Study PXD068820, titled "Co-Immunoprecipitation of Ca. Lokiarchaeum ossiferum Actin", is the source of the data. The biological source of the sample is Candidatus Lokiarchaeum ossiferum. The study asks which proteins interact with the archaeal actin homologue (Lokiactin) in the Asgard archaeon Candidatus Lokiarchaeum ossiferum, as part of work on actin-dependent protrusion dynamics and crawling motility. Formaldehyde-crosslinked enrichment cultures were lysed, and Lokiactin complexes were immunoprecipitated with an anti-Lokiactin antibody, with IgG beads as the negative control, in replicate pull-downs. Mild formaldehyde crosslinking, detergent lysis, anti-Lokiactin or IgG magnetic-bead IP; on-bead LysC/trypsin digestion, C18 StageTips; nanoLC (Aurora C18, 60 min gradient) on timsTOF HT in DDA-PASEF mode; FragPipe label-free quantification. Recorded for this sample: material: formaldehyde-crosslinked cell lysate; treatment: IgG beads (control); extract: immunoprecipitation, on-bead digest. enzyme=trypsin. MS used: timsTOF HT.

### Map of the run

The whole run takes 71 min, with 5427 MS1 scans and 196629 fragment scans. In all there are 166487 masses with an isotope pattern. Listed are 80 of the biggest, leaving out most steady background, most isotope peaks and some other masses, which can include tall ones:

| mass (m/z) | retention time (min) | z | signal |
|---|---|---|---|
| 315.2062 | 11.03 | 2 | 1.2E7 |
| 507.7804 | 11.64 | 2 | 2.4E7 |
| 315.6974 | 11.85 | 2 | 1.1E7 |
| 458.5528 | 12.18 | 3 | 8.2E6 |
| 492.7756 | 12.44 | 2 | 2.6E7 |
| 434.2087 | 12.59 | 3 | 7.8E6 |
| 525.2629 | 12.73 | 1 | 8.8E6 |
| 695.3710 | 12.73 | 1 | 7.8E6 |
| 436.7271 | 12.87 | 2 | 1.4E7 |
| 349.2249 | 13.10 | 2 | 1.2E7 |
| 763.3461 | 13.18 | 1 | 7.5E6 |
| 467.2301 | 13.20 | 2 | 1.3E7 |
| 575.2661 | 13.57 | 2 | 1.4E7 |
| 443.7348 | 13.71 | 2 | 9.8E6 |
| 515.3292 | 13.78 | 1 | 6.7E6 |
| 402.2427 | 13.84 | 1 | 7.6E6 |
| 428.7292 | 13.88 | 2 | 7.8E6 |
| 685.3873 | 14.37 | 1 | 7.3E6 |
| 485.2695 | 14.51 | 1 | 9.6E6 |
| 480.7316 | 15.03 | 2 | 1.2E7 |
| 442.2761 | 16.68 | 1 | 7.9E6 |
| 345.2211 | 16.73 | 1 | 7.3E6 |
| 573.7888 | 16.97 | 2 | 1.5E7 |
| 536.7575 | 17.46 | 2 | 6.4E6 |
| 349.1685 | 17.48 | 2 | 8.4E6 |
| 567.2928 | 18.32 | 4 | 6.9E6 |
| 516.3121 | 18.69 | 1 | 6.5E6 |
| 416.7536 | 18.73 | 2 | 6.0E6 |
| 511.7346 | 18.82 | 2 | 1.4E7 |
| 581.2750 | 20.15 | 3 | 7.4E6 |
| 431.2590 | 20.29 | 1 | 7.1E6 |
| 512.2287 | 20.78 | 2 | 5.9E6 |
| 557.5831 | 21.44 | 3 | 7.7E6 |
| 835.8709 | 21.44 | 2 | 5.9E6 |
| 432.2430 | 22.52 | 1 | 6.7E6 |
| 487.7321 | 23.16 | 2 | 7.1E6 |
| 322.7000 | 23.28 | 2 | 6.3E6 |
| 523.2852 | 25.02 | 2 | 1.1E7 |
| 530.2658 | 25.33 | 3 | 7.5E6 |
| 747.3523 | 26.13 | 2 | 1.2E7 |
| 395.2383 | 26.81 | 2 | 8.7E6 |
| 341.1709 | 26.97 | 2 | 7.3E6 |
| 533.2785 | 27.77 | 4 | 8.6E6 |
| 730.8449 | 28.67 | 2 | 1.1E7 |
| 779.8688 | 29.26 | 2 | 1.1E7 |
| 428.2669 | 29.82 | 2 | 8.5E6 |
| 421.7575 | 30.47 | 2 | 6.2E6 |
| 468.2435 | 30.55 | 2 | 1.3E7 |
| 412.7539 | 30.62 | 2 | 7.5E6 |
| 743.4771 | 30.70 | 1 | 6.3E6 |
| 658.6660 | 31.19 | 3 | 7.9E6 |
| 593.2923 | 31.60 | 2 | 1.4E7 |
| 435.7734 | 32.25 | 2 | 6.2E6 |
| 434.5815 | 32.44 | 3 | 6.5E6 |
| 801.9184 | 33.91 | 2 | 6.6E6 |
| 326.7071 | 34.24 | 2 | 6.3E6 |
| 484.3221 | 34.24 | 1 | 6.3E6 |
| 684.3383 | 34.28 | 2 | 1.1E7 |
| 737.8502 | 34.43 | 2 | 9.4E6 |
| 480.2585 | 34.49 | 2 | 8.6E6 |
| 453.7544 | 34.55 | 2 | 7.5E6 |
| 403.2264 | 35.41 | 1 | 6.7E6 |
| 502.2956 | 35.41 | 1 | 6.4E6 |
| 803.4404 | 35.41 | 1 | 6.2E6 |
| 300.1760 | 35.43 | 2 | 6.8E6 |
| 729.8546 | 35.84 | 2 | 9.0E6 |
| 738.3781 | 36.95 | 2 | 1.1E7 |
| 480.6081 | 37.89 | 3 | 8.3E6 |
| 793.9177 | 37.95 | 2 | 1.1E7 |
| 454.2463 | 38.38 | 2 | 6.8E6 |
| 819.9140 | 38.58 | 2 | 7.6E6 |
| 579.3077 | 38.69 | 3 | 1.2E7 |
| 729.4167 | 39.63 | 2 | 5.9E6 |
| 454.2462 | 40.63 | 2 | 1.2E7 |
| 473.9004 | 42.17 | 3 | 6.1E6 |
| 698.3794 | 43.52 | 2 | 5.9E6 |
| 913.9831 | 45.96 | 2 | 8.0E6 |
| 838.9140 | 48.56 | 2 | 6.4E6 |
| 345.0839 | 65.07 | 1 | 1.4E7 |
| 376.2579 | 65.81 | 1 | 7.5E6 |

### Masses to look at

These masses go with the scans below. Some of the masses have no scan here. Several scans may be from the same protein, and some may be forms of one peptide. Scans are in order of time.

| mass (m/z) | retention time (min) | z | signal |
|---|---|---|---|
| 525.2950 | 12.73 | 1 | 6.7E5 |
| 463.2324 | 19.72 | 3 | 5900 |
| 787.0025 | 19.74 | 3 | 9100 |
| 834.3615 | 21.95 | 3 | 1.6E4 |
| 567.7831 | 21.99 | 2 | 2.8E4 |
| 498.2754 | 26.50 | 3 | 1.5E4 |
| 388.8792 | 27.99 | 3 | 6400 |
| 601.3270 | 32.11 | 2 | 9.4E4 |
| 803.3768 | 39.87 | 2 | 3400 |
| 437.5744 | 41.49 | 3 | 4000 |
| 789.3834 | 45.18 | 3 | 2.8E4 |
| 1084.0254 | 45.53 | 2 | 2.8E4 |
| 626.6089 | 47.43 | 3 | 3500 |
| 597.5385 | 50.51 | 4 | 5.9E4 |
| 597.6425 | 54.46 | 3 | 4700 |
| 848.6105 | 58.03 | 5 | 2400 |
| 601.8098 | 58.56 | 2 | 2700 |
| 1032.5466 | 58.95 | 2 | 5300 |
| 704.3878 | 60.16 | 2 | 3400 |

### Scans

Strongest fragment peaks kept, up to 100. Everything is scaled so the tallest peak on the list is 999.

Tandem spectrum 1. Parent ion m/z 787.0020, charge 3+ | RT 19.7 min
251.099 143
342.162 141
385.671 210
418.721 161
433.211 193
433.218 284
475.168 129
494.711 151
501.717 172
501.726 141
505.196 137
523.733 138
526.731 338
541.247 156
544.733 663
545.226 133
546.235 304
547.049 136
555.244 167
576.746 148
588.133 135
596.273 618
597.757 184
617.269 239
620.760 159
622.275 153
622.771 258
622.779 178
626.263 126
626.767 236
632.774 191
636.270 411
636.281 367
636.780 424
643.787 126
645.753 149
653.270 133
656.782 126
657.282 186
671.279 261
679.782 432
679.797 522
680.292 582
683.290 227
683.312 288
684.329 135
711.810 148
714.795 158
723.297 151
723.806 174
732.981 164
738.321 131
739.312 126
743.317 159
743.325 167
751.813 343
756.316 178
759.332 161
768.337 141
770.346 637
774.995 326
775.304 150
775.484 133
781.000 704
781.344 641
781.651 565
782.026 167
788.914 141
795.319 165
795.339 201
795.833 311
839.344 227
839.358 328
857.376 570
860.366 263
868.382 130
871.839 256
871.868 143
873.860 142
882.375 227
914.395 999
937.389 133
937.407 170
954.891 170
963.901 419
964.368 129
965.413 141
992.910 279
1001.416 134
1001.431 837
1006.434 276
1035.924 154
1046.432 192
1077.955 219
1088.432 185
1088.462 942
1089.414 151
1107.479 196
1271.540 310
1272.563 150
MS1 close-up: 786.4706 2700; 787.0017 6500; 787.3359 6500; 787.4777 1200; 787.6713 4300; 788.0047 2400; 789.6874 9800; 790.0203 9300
Fragment ions: 914.395: y10 | 1088.462: y12 | 1001.431: y11 | 781.000: prec-H2O 3+ | 544.733: y12 2+ | 770.346: y8 | 596.273: y6 | 857.376: y9 | 679.797: b16 2+ | 963.901: b22 2+ | 636.270: b15 2+ | 751.813: b18 2+ | 839.358: y9-H2O | 1271.540: b15 | 546.235: b14-NH3 2+ | 683.312: y7 | 433.218: y5 | 671.279: b16-NH3 2+ | 617.269: y13-H2O 2+ | 683.290: y15 2+ | 882.375: b21 2+ | 1077.955: y25 2+ | 385.671: y8 2+ | 795.339: b19 2+ | 937.407: b11 | 954.891: b22-H2O 2+ | 743.317: b18-NH3 2+ | 714.795: b17-NH3 2+ | 1035.924: b24 2+ | 723.297: b17 2+ | 711.810: y16 2+ | 873.860: b21-NH3 2+ | 342.162: y7 2+ | 626.263: y13 2+
Leading candidate: FGGSGGRGSSSGGGYSSGSSSYGSGGR
Assignment confidence: 99%
Alternative assignments: none close

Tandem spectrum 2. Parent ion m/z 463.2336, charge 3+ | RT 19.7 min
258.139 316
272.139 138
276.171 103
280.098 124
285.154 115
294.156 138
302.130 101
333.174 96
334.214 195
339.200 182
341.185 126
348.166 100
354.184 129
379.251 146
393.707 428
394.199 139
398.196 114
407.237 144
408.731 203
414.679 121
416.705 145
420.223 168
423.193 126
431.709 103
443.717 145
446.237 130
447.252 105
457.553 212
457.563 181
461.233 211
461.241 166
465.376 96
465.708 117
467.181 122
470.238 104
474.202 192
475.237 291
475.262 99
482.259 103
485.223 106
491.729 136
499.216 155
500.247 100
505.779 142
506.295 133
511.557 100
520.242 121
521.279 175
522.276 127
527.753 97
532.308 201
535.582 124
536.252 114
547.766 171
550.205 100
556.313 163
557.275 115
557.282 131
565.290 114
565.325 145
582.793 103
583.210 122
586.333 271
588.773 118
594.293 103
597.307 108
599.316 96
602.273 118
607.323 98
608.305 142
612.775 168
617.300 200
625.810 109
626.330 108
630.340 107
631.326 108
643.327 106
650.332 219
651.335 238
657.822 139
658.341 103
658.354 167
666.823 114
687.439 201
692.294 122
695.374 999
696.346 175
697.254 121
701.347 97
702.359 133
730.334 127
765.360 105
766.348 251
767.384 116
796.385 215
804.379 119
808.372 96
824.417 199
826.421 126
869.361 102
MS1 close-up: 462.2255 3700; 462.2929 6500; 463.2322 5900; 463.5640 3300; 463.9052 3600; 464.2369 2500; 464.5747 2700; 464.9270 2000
Fragment ions: 393.707: b7 2+ | 475.237: b8 2+ | 457.553: prec-NH3 3+ | 617.300: y10-NH3 2+ | 521.279: b5 | 547.766: y8 2+ | 612.775: b10-NH3 2+ | 407.237: b4 | 294.156: b3 | 730.334: y5 | 602.273: y4 | 625.810: y10 2+ | 597.307: y9 2+ | 658.341: b6
Leading candidate: HGVLNHQYYEK
Assignment confidence: 99%
Alternative assignments: none close

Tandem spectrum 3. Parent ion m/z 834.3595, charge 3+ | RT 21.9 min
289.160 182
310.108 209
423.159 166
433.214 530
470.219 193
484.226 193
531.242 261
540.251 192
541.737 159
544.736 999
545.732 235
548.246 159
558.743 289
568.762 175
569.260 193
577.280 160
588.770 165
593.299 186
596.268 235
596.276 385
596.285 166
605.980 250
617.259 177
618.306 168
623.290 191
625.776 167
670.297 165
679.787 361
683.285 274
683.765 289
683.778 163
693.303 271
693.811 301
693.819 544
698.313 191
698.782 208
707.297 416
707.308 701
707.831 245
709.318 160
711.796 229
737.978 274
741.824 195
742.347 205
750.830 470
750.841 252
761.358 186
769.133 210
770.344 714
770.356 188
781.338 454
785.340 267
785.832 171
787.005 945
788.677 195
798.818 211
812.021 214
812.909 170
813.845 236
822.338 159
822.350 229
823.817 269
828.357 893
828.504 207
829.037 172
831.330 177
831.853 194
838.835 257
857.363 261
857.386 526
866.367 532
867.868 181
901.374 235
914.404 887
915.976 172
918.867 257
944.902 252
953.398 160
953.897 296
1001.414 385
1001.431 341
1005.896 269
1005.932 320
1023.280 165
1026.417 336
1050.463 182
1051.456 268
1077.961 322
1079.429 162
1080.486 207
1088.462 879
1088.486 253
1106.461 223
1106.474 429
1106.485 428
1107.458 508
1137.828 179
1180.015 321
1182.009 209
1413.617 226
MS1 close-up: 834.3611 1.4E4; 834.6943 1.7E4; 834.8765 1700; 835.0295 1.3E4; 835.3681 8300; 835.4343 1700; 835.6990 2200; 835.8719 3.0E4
Compared with scan 1, the neutral mass is about 142.07 Da heavier. The peaks in common include scan 1's y9, y10, y11, y12, y12 2+, y15 2+, y16 2+ and y25 2+. Shifted by that mass, divided by the ion's charge: scan 1's b15 to 1413.617 (b17 here), b15 2+ to 707.308 (b17 2+ here), b16 2+ to 750.830 (b18 2+ here), b19 2+ to 866.367 (b21 2+ here), b21 2+ to 953.398 (b23 2+ here).
Fragment ions: 544.736: y12 2+ | 787.005: y27 3+ | 828.357: prec-H2O 3+ | 914.404: y10 | 1088.462: y12 | 770.344: y8 | 707.308: b17 2+ | 866.367: b21 2+ | 433.214: y5 | 857.386: y9 | 750.830: b18 2+ | 596.276: y6 | 1001.431: y11 | 1026.417: b24-NH3 2+ | 1077.961: y25 2+ | 1180.015: y27 2+ | 1005.932: y23 2+ | 953.897: b23 2+ iso1 | 683.285: y15 2+ | 737.978: y26 3+ | 785.340: b19-H2O 2+ | 531.242: b13-H2O 2+ | 857.363: b21-H2O 2+ | 944.902: b23-NH3 2+ | 813.845: b20-H2O 2+ | 901.374: b22-NH3 2+ | 711.796: y16 2+ | 1413.617: b17 | 1106.461: y26 2+ | 798.818: y18 2+ | 741.824: b18-H2O 2+ | 569.260: b14 2+ iso1 | 540.251: b13 2+ | 698.313: b17-H2O 2+ | 761.358: b9 | 289.160: y3 | 617.259: b16-NH3 2+ | 568.762: b14 2+ | 785.832: b19-NH3 2+ | 625.776: b16 2+ | 953.398: b23 2+ | 548.246: b7
Leading candidate: AAFGGSGGRGSSSGGGYSSGSSSYGSGGR
Assignment confidence: 99%
Alternative assignments: none close

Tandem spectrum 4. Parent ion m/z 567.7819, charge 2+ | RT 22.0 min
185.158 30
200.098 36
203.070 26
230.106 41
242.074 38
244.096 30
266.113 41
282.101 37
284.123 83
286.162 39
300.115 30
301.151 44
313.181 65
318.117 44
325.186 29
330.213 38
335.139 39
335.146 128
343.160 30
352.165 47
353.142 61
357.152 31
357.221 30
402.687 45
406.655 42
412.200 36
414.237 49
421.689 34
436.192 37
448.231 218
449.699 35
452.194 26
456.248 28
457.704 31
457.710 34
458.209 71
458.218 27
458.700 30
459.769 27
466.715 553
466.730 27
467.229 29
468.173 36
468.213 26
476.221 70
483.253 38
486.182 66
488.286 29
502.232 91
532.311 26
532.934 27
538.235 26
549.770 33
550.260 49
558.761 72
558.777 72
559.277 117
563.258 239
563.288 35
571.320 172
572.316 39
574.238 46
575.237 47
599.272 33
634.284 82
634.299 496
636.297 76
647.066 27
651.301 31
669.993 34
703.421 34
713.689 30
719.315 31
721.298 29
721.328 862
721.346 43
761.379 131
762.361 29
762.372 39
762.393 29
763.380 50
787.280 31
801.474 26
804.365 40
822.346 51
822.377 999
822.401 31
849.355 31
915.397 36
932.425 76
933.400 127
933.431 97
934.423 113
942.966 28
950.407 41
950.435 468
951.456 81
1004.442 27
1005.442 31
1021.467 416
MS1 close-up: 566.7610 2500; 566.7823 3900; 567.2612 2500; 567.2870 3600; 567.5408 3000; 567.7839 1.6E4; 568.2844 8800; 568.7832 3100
Fragment ions: 822.377: y7 | 721.328: y6 | 466.715: y8-H2O 2+ | 634.299: y5 | 950.435: y8 | 1021.467: y9 | 563.258: y4 | 448.231: y3 | 335.146: y2 | 933.400: y8-NH3 | 559.277: prec-NH3 2+ | 502.232: y9-H2O 2+ | 932.425: y8-H2O | 558.777: prec-H2O 2+ | 313.181: b3 | 414.237: b4 | 352.165: y6-H2O 2+ | 402.687: y7-H2O 2+ | 301.151: internal-AQT | 318.117: y2-NH3 | 804.365: y7-H2O | 483.253: b5-H2O | 1005.442: y9-NH3 iso1 | 1004.442: y9-NH3
Leading candidate: IAQTSADLC[Carbamidomethyl]R
Assignment confidence: 99%
Alternative assignments: none close

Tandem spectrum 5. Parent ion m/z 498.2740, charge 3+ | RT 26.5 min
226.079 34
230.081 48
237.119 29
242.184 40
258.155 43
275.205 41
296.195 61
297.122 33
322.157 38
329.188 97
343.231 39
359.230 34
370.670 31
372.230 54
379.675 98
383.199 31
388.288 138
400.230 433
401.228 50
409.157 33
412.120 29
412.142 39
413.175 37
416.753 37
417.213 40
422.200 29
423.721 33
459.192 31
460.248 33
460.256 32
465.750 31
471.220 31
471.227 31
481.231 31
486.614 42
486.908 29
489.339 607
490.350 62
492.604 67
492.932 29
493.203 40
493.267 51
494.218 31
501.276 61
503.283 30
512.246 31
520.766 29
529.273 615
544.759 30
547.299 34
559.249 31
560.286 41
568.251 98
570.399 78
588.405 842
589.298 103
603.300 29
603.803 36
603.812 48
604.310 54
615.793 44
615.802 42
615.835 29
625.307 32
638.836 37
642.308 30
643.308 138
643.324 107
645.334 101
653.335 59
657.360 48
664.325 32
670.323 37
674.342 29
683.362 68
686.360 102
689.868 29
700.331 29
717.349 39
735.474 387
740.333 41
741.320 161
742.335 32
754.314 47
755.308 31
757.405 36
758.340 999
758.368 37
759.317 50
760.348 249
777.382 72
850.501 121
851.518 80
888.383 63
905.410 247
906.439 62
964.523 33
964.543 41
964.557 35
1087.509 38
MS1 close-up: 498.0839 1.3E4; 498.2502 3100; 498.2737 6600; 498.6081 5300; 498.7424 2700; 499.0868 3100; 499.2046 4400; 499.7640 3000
Fragment ions: 758.340: b7 | 588.405: y5 | 529.273: b5 | 489.339: y4 | 400.230: b4 | 735.474: y6 | 905.410: b8 | 741.320: b7-NH3 | 643.308: b6 | 388.288: y3 | 850.501: y7 | 379.675: b7 2+ | 329.188: b3 | 570.399: y5-H2O | 492.604: prec-NH3 3+ | 888.383: b8-NH3 | 501.276: a5 | 258.155: b2 | 740.333: b7-H2O | 964.543: y8 | 275.205: y2 | 242.184: internal-LK | 343.231: internal-TLK | 1087.509: b10-H2O | 322.157: b6 2+ | 416.753: y7-H2O 2+ | 359.230: y6-H2O 2+ | 547.299: y9 2+ | 625.307: b6-H2O | 370.670: b7-H2O 2+ | 512.246: b5-NH3 | 383.199: b4-NH3 | 544.759: b10-NH3 2+
Leading candidate: RTAAENDFVTLKK
Assignment confidence: 99%
Alternative assignments: none close

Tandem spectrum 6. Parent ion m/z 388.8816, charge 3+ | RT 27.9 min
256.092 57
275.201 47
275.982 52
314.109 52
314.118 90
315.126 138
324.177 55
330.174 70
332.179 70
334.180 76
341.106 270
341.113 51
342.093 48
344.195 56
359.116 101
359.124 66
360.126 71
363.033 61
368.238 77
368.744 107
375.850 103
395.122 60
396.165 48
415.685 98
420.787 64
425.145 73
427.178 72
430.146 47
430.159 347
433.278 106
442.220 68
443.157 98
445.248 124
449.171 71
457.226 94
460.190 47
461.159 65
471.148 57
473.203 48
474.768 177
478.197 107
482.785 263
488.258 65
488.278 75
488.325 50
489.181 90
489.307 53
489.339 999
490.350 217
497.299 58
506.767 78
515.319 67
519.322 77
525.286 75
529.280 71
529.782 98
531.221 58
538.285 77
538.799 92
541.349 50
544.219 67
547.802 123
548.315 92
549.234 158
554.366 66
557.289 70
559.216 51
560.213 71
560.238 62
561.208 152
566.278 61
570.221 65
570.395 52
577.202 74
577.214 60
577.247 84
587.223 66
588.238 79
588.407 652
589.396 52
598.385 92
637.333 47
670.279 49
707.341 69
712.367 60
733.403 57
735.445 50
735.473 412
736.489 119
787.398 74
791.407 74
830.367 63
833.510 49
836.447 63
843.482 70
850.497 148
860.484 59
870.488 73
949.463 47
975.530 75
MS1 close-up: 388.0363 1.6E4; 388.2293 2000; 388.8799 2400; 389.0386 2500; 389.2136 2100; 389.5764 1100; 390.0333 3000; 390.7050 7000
Against scan 5, this peptide measures about 328.18 Da lighter. Shared peaks include that scan's y4, y5, y6 and y7. Moved by the same mass: that scan's b6 to 315.126 (b3 here), b7 to 430.159 (b4 here).
Fragment ions: 489.339: y4 | 588.407: y5 | 735.473: y6 | 430.159: b4 | 341.106: internal-END-H2O | 482.785: y8 2+ | 850.497: y7 | 315.126: b3 | 359.116: internal-END | 368.238: y6 2+ | 538.285: y9-H2O 2+ | 577.214: b5 | 570.395: y5-H2O | 559.216: b5-H2O
Leading candidate: AENDFVTLKK
Assignment confidence: 98%
Alternative assignments: none close

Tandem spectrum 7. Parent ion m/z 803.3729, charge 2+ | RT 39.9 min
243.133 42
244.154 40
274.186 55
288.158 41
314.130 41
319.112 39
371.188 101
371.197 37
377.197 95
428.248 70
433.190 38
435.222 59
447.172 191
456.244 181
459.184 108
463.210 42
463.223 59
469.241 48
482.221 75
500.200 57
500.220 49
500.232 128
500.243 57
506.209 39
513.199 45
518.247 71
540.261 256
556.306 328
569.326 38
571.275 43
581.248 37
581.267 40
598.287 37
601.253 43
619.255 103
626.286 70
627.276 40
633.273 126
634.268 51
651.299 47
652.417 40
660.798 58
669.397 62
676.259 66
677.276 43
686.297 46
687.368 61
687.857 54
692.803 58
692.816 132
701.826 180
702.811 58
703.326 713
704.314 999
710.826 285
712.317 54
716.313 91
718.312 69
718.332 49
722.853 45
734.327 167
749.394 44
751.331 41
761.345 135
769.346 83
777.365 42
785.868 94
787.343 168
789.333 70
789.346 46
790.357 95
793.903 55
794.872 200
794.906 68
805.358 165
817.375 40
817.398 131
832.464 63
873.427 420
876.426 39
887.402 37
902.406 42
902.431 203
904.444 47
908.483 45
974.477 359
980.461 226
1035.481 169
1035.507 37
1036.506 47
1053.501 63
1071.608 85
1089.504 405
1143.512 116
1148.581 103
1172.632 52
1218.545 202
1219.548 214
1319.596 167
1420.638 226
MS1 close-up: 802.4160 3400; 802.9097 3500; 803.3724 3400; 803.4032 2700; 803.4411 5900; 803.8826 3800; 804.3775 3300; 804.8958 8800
Fragment ions: 704.314: y6 | 980.461: y8 | 902.431: b7 | 794.872: prec-NH3 2+ | 817.398: y7 | 1143.512: y9 | 482.221: y8-NH3 2+ | 626.286: b5 | 718.312: y11 2+ | 435.222: a4 | 463.223: b4 | 789.346: b6 | 686.297: y6-H2O | 513.199: internal-GEYY | 571.275: internal-PTKDE | 506.209: y4 | 598.287: a5
Leading candidate: IGEYYYIPTKDED
Assignment confidence: 99%
Alternative assignments: none close

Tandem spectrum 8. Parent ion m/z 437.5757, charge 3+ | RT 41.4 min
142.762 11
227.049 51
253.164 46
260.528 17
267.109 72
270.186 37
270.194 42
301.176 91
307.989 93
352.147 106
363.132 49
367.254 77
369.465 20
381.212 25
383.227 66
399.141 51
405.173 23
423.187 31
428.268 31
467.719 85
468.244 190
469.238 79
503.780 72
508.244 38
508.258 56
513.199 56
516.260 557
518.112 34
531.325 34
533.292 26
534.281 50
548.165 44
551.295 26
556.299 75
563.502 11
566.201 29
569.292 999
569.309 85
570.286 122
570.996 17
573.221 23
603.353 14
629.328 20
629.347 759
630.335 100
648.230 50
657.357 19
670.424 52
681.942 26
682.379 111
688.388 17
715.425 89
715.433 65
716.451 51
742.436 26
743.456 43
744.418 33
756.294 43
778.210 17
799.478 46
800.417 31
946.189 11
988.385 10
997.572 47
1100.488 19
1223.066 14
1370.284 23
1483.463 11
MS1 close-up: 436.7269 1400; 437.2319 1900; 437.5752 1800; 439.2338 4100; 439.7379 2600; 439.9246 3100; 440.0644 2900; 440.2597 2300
Fragment ions: 569.292: y5 | 629.347: b5 | 516.260: b4 | 468.244: y4 | 682.379: y6 | 383.227: b3-H2O | 253.164: b2-NH3 | 270.194: b2 | 423.187: internal-TSYA | 742.436: b6 | 381.212: y3
Leading candidate: IRMDIITSYAK
Assignment confidence: 99%
Alternative assignments: none close

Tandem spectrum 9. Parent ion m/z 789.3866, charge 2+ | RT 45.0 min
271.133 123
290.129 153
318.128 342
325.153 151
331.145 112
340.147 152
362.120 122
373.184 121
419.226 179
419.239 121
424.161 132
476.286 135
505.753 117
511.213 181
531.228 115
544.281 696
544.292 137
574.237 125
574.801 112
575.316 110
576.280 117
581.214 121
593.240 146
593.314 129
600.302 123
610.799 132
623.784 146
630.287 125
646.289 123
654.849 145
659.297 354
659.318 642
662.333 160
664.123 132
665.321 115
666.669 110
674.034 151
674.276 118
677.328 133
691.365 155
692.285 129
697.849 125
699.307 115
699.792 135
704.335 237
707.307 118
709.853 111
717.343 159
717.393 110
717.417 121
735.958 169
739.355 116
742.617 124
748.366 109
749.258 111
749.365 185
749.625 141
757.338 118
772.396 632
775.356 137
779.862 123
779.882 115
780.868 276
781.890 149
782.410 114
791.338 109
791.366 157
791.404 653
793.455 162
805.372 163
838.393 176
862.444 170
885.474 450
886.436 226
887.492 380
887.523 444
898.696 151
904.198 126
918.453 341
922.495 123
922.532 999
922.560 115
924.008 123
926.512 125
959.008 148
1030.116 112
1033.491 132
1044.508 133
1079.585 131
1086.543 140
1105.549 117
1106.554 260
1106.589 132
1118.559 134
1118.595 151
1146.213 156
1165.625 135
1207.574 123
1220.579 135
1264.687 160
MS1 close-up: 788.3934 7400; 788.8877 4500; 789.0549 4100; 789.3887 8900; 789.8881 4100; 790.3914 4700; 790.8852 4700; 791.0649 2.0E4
Fragment ions: 544.281: y5 | 659.318: y6 | 772.396: y7 | 885.474: y8 | 918.453: b8 | 1106.554: y10 iso1 | 511.213: b5-H2O | 805.372: b7 | 340.147: b3-NH3 | 1220.579: y11 | 610.799: y11 2+ | 1033.491: b9 | 692.285: b6 | 674.276: b6-H2O | 1105.549: y10 | 779.882: prec-H2O 2+
Leading candidate: ENLDGYLLDPNTGR picked at isotope +1
Assignment confidence: 90%
Alternative assignments: none close

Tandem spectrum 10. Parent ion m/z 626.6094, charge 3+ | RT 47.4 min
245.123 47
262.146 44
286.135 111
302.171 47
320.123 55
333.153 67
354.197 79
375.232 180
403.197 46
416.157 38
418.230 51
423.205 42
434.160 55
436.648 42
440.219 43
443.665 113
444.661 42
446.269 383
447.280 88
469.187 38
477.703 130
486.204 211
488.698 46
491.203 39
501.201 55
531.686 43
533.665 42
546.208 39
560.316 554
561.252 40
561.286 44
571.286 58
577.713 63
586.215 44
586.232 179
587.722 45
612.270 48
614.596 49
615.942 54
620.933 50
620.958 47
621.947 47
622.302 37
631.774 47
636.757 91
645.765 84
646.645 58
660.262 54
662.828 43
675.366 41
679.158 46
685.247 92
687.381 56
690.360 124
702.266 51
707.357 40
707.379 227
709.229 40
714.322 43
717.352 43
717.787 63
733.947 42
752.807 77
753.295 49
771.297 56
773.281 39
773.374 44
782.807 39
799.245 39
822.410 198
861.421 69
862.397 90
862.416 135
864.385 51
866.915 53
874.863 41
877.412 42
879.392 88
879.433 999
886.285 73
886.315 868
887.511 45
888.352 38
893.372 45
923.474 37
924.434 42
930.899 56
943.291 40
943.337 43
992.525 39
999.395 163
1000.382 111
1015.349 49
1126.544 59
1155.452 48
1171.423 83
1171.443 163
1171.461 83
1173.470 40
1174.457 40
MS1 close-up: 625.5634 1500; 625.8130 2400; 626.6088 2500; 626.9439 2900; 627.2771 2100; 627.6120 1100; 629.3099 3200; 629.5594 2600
Fragment ions: 879.433: y8 | 886.315: b7 | 560.316: y5 | 446.269: y4 | 707.379: y6 | 822.410: y7 | 375.232: y3 | 586.232: b10 2+ | 1171.443: b10 | 999.395: b8 | 690.360: y6-NH3 | 443.665: b7 2+ | 862.397: y8-NH3 | 354.197: y6 2+ | 861.421: y8-H2O | 333.153: internal-FNA | 577.713: b10-NH3 2+ | 771.297: b6 | 320.123: b5-NH3 2+ | 620.933: prec-NH3 3+ | 245.123: y2-NH3 | 403.197: y7-NH3 2+ | 262.146: y2 | 440.219: y8 2+ | 992.525: y9 | 491.203: b8-H2O 2+
Leading candidate: SNMHWDDIGDFNAISR
Assignment confidence: 99%
Alternative assignments: none close

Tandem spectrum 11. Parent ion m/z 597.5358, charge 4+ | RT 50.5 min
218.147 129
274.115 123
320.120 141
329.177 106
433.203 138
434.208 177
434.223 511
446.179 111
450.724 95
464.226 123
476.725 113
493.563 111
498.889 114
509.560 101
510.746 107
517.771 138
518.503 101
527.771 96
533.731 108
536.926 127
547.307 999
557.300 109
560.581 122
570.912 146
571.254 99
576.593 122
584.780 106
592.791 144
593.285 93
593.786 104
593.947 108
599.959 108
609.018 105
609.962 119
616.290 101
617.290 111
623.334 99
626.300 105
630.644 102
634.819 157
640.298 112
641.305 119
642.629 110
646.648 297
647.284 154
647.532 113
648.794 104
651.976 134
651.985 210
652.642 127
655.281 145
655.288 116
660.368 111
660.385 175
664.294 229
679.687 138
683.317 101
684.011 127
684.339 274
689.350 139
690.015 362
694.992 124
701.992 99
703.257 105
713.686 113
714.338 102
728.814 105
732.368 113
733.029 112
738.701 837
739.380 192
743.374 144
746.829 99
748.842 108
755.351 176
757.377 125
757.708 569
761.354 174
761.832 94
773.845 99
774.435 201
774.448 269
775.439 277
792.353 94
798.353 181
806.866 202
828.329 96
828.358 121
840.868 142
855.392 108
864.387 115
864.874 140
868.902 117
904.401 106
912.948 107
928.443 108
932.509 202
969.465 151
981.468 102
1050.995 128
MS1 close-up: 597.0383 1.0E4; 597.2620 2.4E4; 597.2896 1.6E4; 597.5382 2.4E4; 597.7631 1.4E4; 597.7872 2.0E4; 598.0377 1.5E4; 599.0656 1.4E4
Fragment ions: -
Leading candidate: unidentified

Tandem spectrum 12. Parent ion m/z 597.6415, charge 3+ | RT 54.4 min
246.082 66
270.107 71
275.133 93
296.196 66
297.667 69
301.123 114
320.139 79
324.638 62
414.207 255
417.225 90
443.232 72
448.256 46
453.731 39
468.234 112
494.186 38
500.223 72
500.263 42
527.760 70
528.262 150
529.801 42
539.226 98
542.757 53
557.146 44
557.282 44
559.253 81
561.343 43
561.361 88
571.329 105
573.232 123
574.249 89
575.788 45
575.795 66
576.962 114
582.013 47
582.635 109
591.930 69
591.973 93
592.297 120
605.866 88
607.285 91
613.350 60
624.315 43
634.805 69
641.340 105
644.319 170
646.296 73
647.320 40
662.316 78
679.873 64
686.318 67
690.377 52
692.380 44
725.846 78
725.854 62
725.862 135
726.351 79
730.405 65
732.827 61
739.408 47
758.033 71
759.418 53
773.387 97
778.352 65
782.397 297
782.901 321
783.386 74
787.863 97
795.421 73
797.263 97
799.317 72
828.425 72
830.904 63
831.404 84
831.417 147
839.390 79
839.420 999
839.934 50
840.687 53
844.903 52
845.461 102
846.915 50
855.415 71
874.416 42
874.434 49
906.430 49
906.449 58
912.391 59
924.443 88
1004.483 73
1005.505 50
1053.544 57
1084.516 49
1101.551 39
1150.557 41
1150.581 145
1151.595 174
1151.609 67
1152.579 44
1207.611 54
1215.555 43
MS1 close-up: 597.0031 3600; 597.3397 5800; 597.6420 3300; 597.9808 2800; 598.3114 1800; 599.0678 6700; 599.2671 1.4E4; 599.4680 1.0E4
Fragment ions: 839.420: y14 2+ | 782.901: y13 2+ iso1 | 782.397: y13 2+ | 644.319: y11 2+ | 1150.581: y10 | 641.340: b5 | 773.387: y13-H2O 2+ | 591.973: prec-NH3 3+ | 607.285: b10-NH3 2+ | 831.404: y14-NH3 2+ iso1 | 726.351: y12 2+ iso1 | 443.232: b7 2+ | 575.795: y10 2+ | 830.904: y14-NH3 2+ | 725.854: y12 2+ | 906.449: y8 | 1053.544: y9 | 542.757: b9-NH3 2+ | 690.377: y6 | 1084.516: b9-NH3 | 448.256: y4 | 561.343: y5 | 624.315: b5-NH3 | 453.731: y8 2+ | 1101.551: b9
Leading candidate: INIYHPFTDELMGIK
Assignment confidence: 99%
Alternative assignments: none close

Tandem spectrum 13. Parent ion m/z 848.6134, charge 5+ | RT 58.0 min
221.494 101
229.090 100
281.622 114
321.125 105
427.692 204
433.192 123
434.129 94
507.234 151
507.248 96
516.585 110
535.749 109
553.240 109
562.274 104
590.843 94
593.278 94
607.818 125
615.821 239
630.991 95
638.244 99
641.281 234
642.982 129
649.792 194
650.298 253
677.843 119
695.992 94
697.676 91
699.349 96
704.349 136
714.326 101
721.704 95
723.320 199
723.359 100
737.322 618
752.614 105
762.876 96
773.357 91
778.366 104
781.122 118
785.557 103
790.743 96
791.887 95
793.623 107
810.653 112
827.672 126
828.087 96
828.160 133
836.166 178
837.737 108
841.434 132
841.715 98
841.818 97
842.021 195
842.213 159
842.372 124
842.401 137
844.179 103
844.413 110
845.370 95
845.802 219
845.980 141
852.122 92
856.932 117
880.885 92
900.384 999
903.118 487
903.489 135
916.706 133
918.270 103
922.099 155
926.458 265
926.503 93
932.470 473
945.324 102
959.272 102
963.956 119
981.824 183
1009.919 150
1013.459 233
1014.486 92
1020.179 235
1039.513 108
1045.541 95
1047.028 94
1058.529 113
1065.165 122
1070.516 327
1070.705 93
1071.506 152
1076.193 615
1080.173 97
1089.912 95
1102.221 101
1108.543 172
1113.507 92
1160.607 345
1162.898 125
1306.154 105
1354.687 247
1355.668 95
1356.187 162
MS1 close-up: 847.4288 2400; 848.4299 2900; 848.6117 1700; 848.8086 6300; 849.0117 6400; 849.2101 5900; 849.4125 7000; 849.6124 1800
Fragment ions: 900.384: y7 | 737.322: y6 | 1070.516: y9 | 650.298: b6-NH3 | 1013.459: y8 | 922.099: y24 3+ | 1071.506: b20-H2O 2+ | 507.234: y4-H2O | 535.749: y9 2+ | 1039.513: y18 2+ | 507.248: y8 2+
Leading candidate: TPNEKPSYEALGVSSQKEDVHSALKN[Deamidated]IDQGLYPDAFC[Carbamidomethyl]K picked at isotope +2
Assignment confidence: 20%
Alternative assignments: TPN[Deamidated]EKPSYEALGVSSQKEDVHSALKNIDQGLYPDAFC[Carbamidomethyl]K picked at isotope +2 (prob. 10%); TPNEKPSYEALGVSSQKEDVHSALKNIDQGLYPDAFC[Carbamidomethyl]K picked at isotope +3 (prob. 5%); none of these (prob. 65%)
Either deamidation, or the instrument picked a heavier isotope.

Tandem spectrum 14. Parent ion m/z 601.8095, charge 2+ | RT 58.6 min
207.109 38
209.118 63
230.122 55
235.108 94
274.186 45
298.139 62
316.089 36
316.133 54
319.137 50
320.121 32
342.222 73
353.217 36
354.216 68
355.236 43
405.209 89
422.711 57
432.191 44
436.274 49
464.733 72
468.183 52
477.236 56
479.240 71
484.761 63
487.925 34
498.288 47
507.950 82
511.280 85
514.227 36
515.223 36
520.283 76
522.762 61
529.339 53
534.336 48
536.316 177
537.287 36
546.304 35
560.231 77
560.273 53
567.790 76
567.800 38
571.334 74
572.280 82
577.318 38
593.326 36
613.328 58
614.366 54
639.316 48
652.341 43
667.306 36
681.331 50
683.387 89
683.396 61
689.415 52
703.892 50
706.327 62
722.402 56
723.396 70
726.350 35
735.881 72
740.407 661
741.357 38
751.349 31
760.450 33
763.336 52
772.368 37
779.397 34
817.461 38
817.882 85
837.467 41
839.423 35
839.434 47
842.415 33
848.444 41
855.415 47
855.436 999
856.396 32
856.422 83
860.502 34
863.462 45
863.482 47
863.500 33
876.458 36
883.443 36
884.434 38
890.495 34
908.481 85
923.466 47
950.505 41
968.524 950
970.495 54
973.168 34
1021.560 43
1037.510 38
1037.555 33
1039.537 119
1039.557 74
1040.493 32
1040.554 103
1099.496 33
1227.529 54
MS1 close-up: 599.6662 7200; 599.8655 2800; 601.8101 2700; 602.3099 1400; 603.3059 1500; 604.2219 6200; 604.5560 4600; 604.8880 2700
Fragment ions: 855.436: y7 | 968.524: y8 | 740.407: y6 | 536.316: y4 | 235.108: b2 | 683.387: y5 | 511.280: y9-H2O 2+ | 520.283: y9 2+ | 1039.557: y9 | 484.761: y8 2+ | 722.402: y6-H2O | 639.316: a6 | 950.505: y8-H2O | 667.306: b6 | 320.121: internal-DGF
Leading candidate: YALDGFTLFR
Assignment confidence: 99%
Alternative assignments: none close

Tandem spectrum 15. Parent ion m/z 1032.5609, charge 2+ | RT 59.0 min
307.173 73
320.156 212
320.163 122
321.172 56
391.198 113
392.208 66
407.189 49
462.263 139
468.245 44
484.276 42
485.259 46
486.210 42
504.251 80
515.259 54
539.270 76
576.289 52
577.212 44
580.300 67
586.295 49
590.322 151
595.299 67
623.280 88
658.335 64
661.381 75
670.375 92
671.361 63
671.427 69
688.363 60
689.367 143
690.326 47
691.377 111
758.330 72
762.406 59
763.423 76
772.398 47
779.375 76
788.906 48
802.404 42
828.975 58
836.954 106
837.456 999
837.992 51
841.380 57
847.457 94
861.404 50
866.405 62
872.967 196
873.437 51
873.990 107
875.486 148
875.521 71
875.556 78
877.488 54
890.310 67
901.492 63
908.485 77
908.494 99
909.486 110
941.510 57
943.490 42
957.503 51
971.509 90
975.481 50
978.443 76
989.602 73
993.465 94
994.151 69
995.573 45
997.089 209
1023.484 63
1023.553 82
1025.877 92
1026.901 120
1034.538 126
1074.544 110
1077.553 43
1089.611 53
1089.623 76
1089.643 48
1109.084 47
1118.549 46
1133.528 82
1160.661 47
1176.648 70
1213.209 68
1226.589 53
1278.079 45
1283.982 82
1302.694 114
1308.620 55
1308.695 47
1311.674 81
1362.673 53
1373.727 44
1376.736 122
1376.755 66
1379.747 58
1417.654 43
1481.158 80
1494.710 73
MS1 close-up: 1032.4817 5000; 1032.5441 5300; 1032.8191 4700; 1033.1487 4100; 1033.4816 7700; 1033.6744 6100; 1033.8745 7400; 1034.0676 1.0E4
Fragment ions: 837.456: y17 2+ | 872.967: y18 2+ | 590.322: y6 | 875.486: y9 | 462.263: y4 | 320.163: b3 | 1376.736: y14 | 1302.694: b13 | 391.198: b4 | 691.377: y7 | 908.494: y19 2+ | 1023.553: prec-H2O 2+ | 1089.623: y11 | 688.363: b7 | 762.406: y8 | 975.481: b10 | 1160.661: y12 | 1373.727: b14
Leading candidate: TFAAPSITDATILATGASLSR
Assignment confidence: 99%
Alternative assignments: none close

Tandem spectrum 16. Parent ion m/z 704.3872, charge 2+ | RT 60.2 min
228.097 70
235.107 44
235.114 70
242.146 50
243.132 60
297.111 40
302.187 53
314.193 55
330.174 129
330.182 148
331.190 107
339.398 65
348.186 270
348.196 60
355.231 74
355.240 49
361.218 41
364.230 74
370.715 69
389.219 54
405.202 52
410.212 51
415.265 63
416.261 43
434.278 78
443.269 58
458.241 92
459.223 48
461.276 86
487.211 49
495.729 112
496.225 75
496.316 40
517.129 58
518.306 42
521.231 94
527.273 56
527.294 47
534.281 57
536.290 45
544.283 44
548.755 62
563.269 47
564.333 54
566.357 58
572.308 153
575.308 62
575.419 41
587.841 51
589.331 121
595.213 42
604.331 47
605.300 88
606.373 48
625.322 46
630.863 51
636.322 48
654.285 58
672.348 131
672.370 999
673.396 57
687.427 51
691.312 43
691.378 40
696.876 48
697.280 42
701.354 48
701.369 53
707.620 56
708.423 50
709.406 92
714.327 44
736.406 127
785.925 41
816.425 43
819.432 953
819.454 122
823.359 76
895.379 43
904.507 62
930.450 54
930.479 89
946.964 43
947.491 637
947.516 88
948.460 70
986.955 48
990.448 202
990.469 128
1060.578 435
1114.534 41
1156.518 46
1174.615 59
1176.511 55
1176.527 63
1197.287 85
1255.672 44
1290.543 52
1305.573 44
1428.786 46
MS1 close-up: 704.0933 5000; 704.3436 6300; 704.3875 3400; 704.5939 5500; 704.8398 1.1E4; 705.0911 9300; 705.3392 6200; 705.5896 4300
Fragment ions: 672.370: y6 | 819.432: y7 | 947.491: y8 | 1060.578: y9 | 572.308: b5-NH3 | 330.182: b3-H2O | 736.406: b6 | 589.331: b5 | 930.479: y8-NH3 | 461.276: b4 | 355.231: internal-ILQ | 575.308: y5 | 348.196: b3 | 243.132: internal-IE | 443.269: b4-H2O | 389.219: internal-LQF | 405.202: y3 | 630.863: y11 2+ | 235.107: b2 | 816.425: b7-NH3
Leading candidate: FSILQFPGIETR
Assignment confidence: 99%
Alternative assignments: none close

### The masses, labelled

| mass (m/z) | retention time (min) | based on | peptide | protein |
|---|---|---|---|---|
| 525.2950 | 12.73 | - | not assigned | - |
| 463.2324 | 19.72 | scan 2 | HGVLNHQYYEK | Phosphoribosylformylglycinamidine cyclo-ligase (A0ABY6HXX3) |
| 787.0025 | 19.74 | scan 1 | FGGSGGRGSSSGGGYSSGSSSYGSGGR | KRT2 of Homo sapiens (or a close relative), a contaminant |
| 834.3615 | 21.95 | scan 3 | AAFGGSGGRGSSSGGGYSSGSSSYGSGGR | KRT2 of Homo sapiens (or a close relative), a contaminant |
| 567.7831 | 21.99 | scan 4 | IAQTSADLC[Carbamidomethyl]R | 50S ribosomal protein L38e (A0ABY6HW31) |
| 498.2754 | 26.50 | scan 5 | RTAAENDFVTLKK | KRT2 of Homo sapiens (or a close relative), a contaminant |
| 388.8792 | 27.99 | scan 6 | AENDFVTLKK | KRT2 of Homo sapiens (or a close relative), a contaminant |
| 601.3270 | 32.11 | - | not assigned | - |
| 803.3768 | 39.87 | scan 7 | IGEYYYIPTKDED | Vitamin B12 import ATP-binding protein BtuD (A0ABY6HSE9) |
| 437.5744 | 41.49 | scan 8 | IRMDIITSYAK | HTH asnC-type domain-containing protein (A0ABY6HQL6) |
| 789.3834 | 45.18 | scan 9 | ENLDGYLLDPNTGR picked at isotope +1 | Serine/threonine specific protein phosphatases domain-containing protein (A0ABY6HZ64) |
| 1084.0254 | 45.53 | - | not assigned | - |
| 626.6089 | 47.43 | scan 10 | SNMHWDDIGDFNAISR | Mannose-1-phosphate guanylyltransferase (A0ABY6HZE0) |
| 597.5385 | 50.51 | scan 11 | not assigned | - |
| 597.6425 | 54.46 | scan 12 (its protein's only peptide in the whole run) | INIYHPFTDELMGIK | Acetate--CoA ligase [ADP-forming] (A0ABY6HMT3) (rests on one peptide) |
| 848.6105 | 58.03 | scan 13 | TPNEKPSYEALGVSSQKEDVHSALKN[Deamidated]IDQGLYPDAFC[Carbamidomethyl]K picked at isotope +2 (only a guess) | Phosphoribosylformylglycinamidine cyclo-ligase (A0ABY6HXX3), if the peptide is right |
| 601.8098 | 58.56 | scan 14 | YALDGFTLFR | Vitamin B12 import ATP-binding protein BtuD (A0ABY6HSE9) |
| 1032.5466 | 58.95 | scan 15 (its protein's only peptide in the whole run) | TFAAPSITDATILATGASLSR | Uncharacterized protein (A0ABY6HV15) (rests on one peptide) |
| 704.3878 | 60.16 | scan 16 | FSILQFPGIETR | 50S ribosomal protein L35Ae (A0ABY6I094) |

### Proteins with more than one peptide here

- Scans 1, 3, 5 and 6: 4 peptides of Keratin, type II cytoskeletal 2 epidermal (KRT2, P35908, Homo sapiens), a common contaminant. These scans cover residues 275-287 and 516-544 of its 639 residues.
- Scans 7 and 14: 2 peptides of Vitamin B12 import ATP-binding protein BtuD (NEF87_002720, A0ABY6HSE9). These scans cover residues 85-94 and 591-603 of its 603 residues.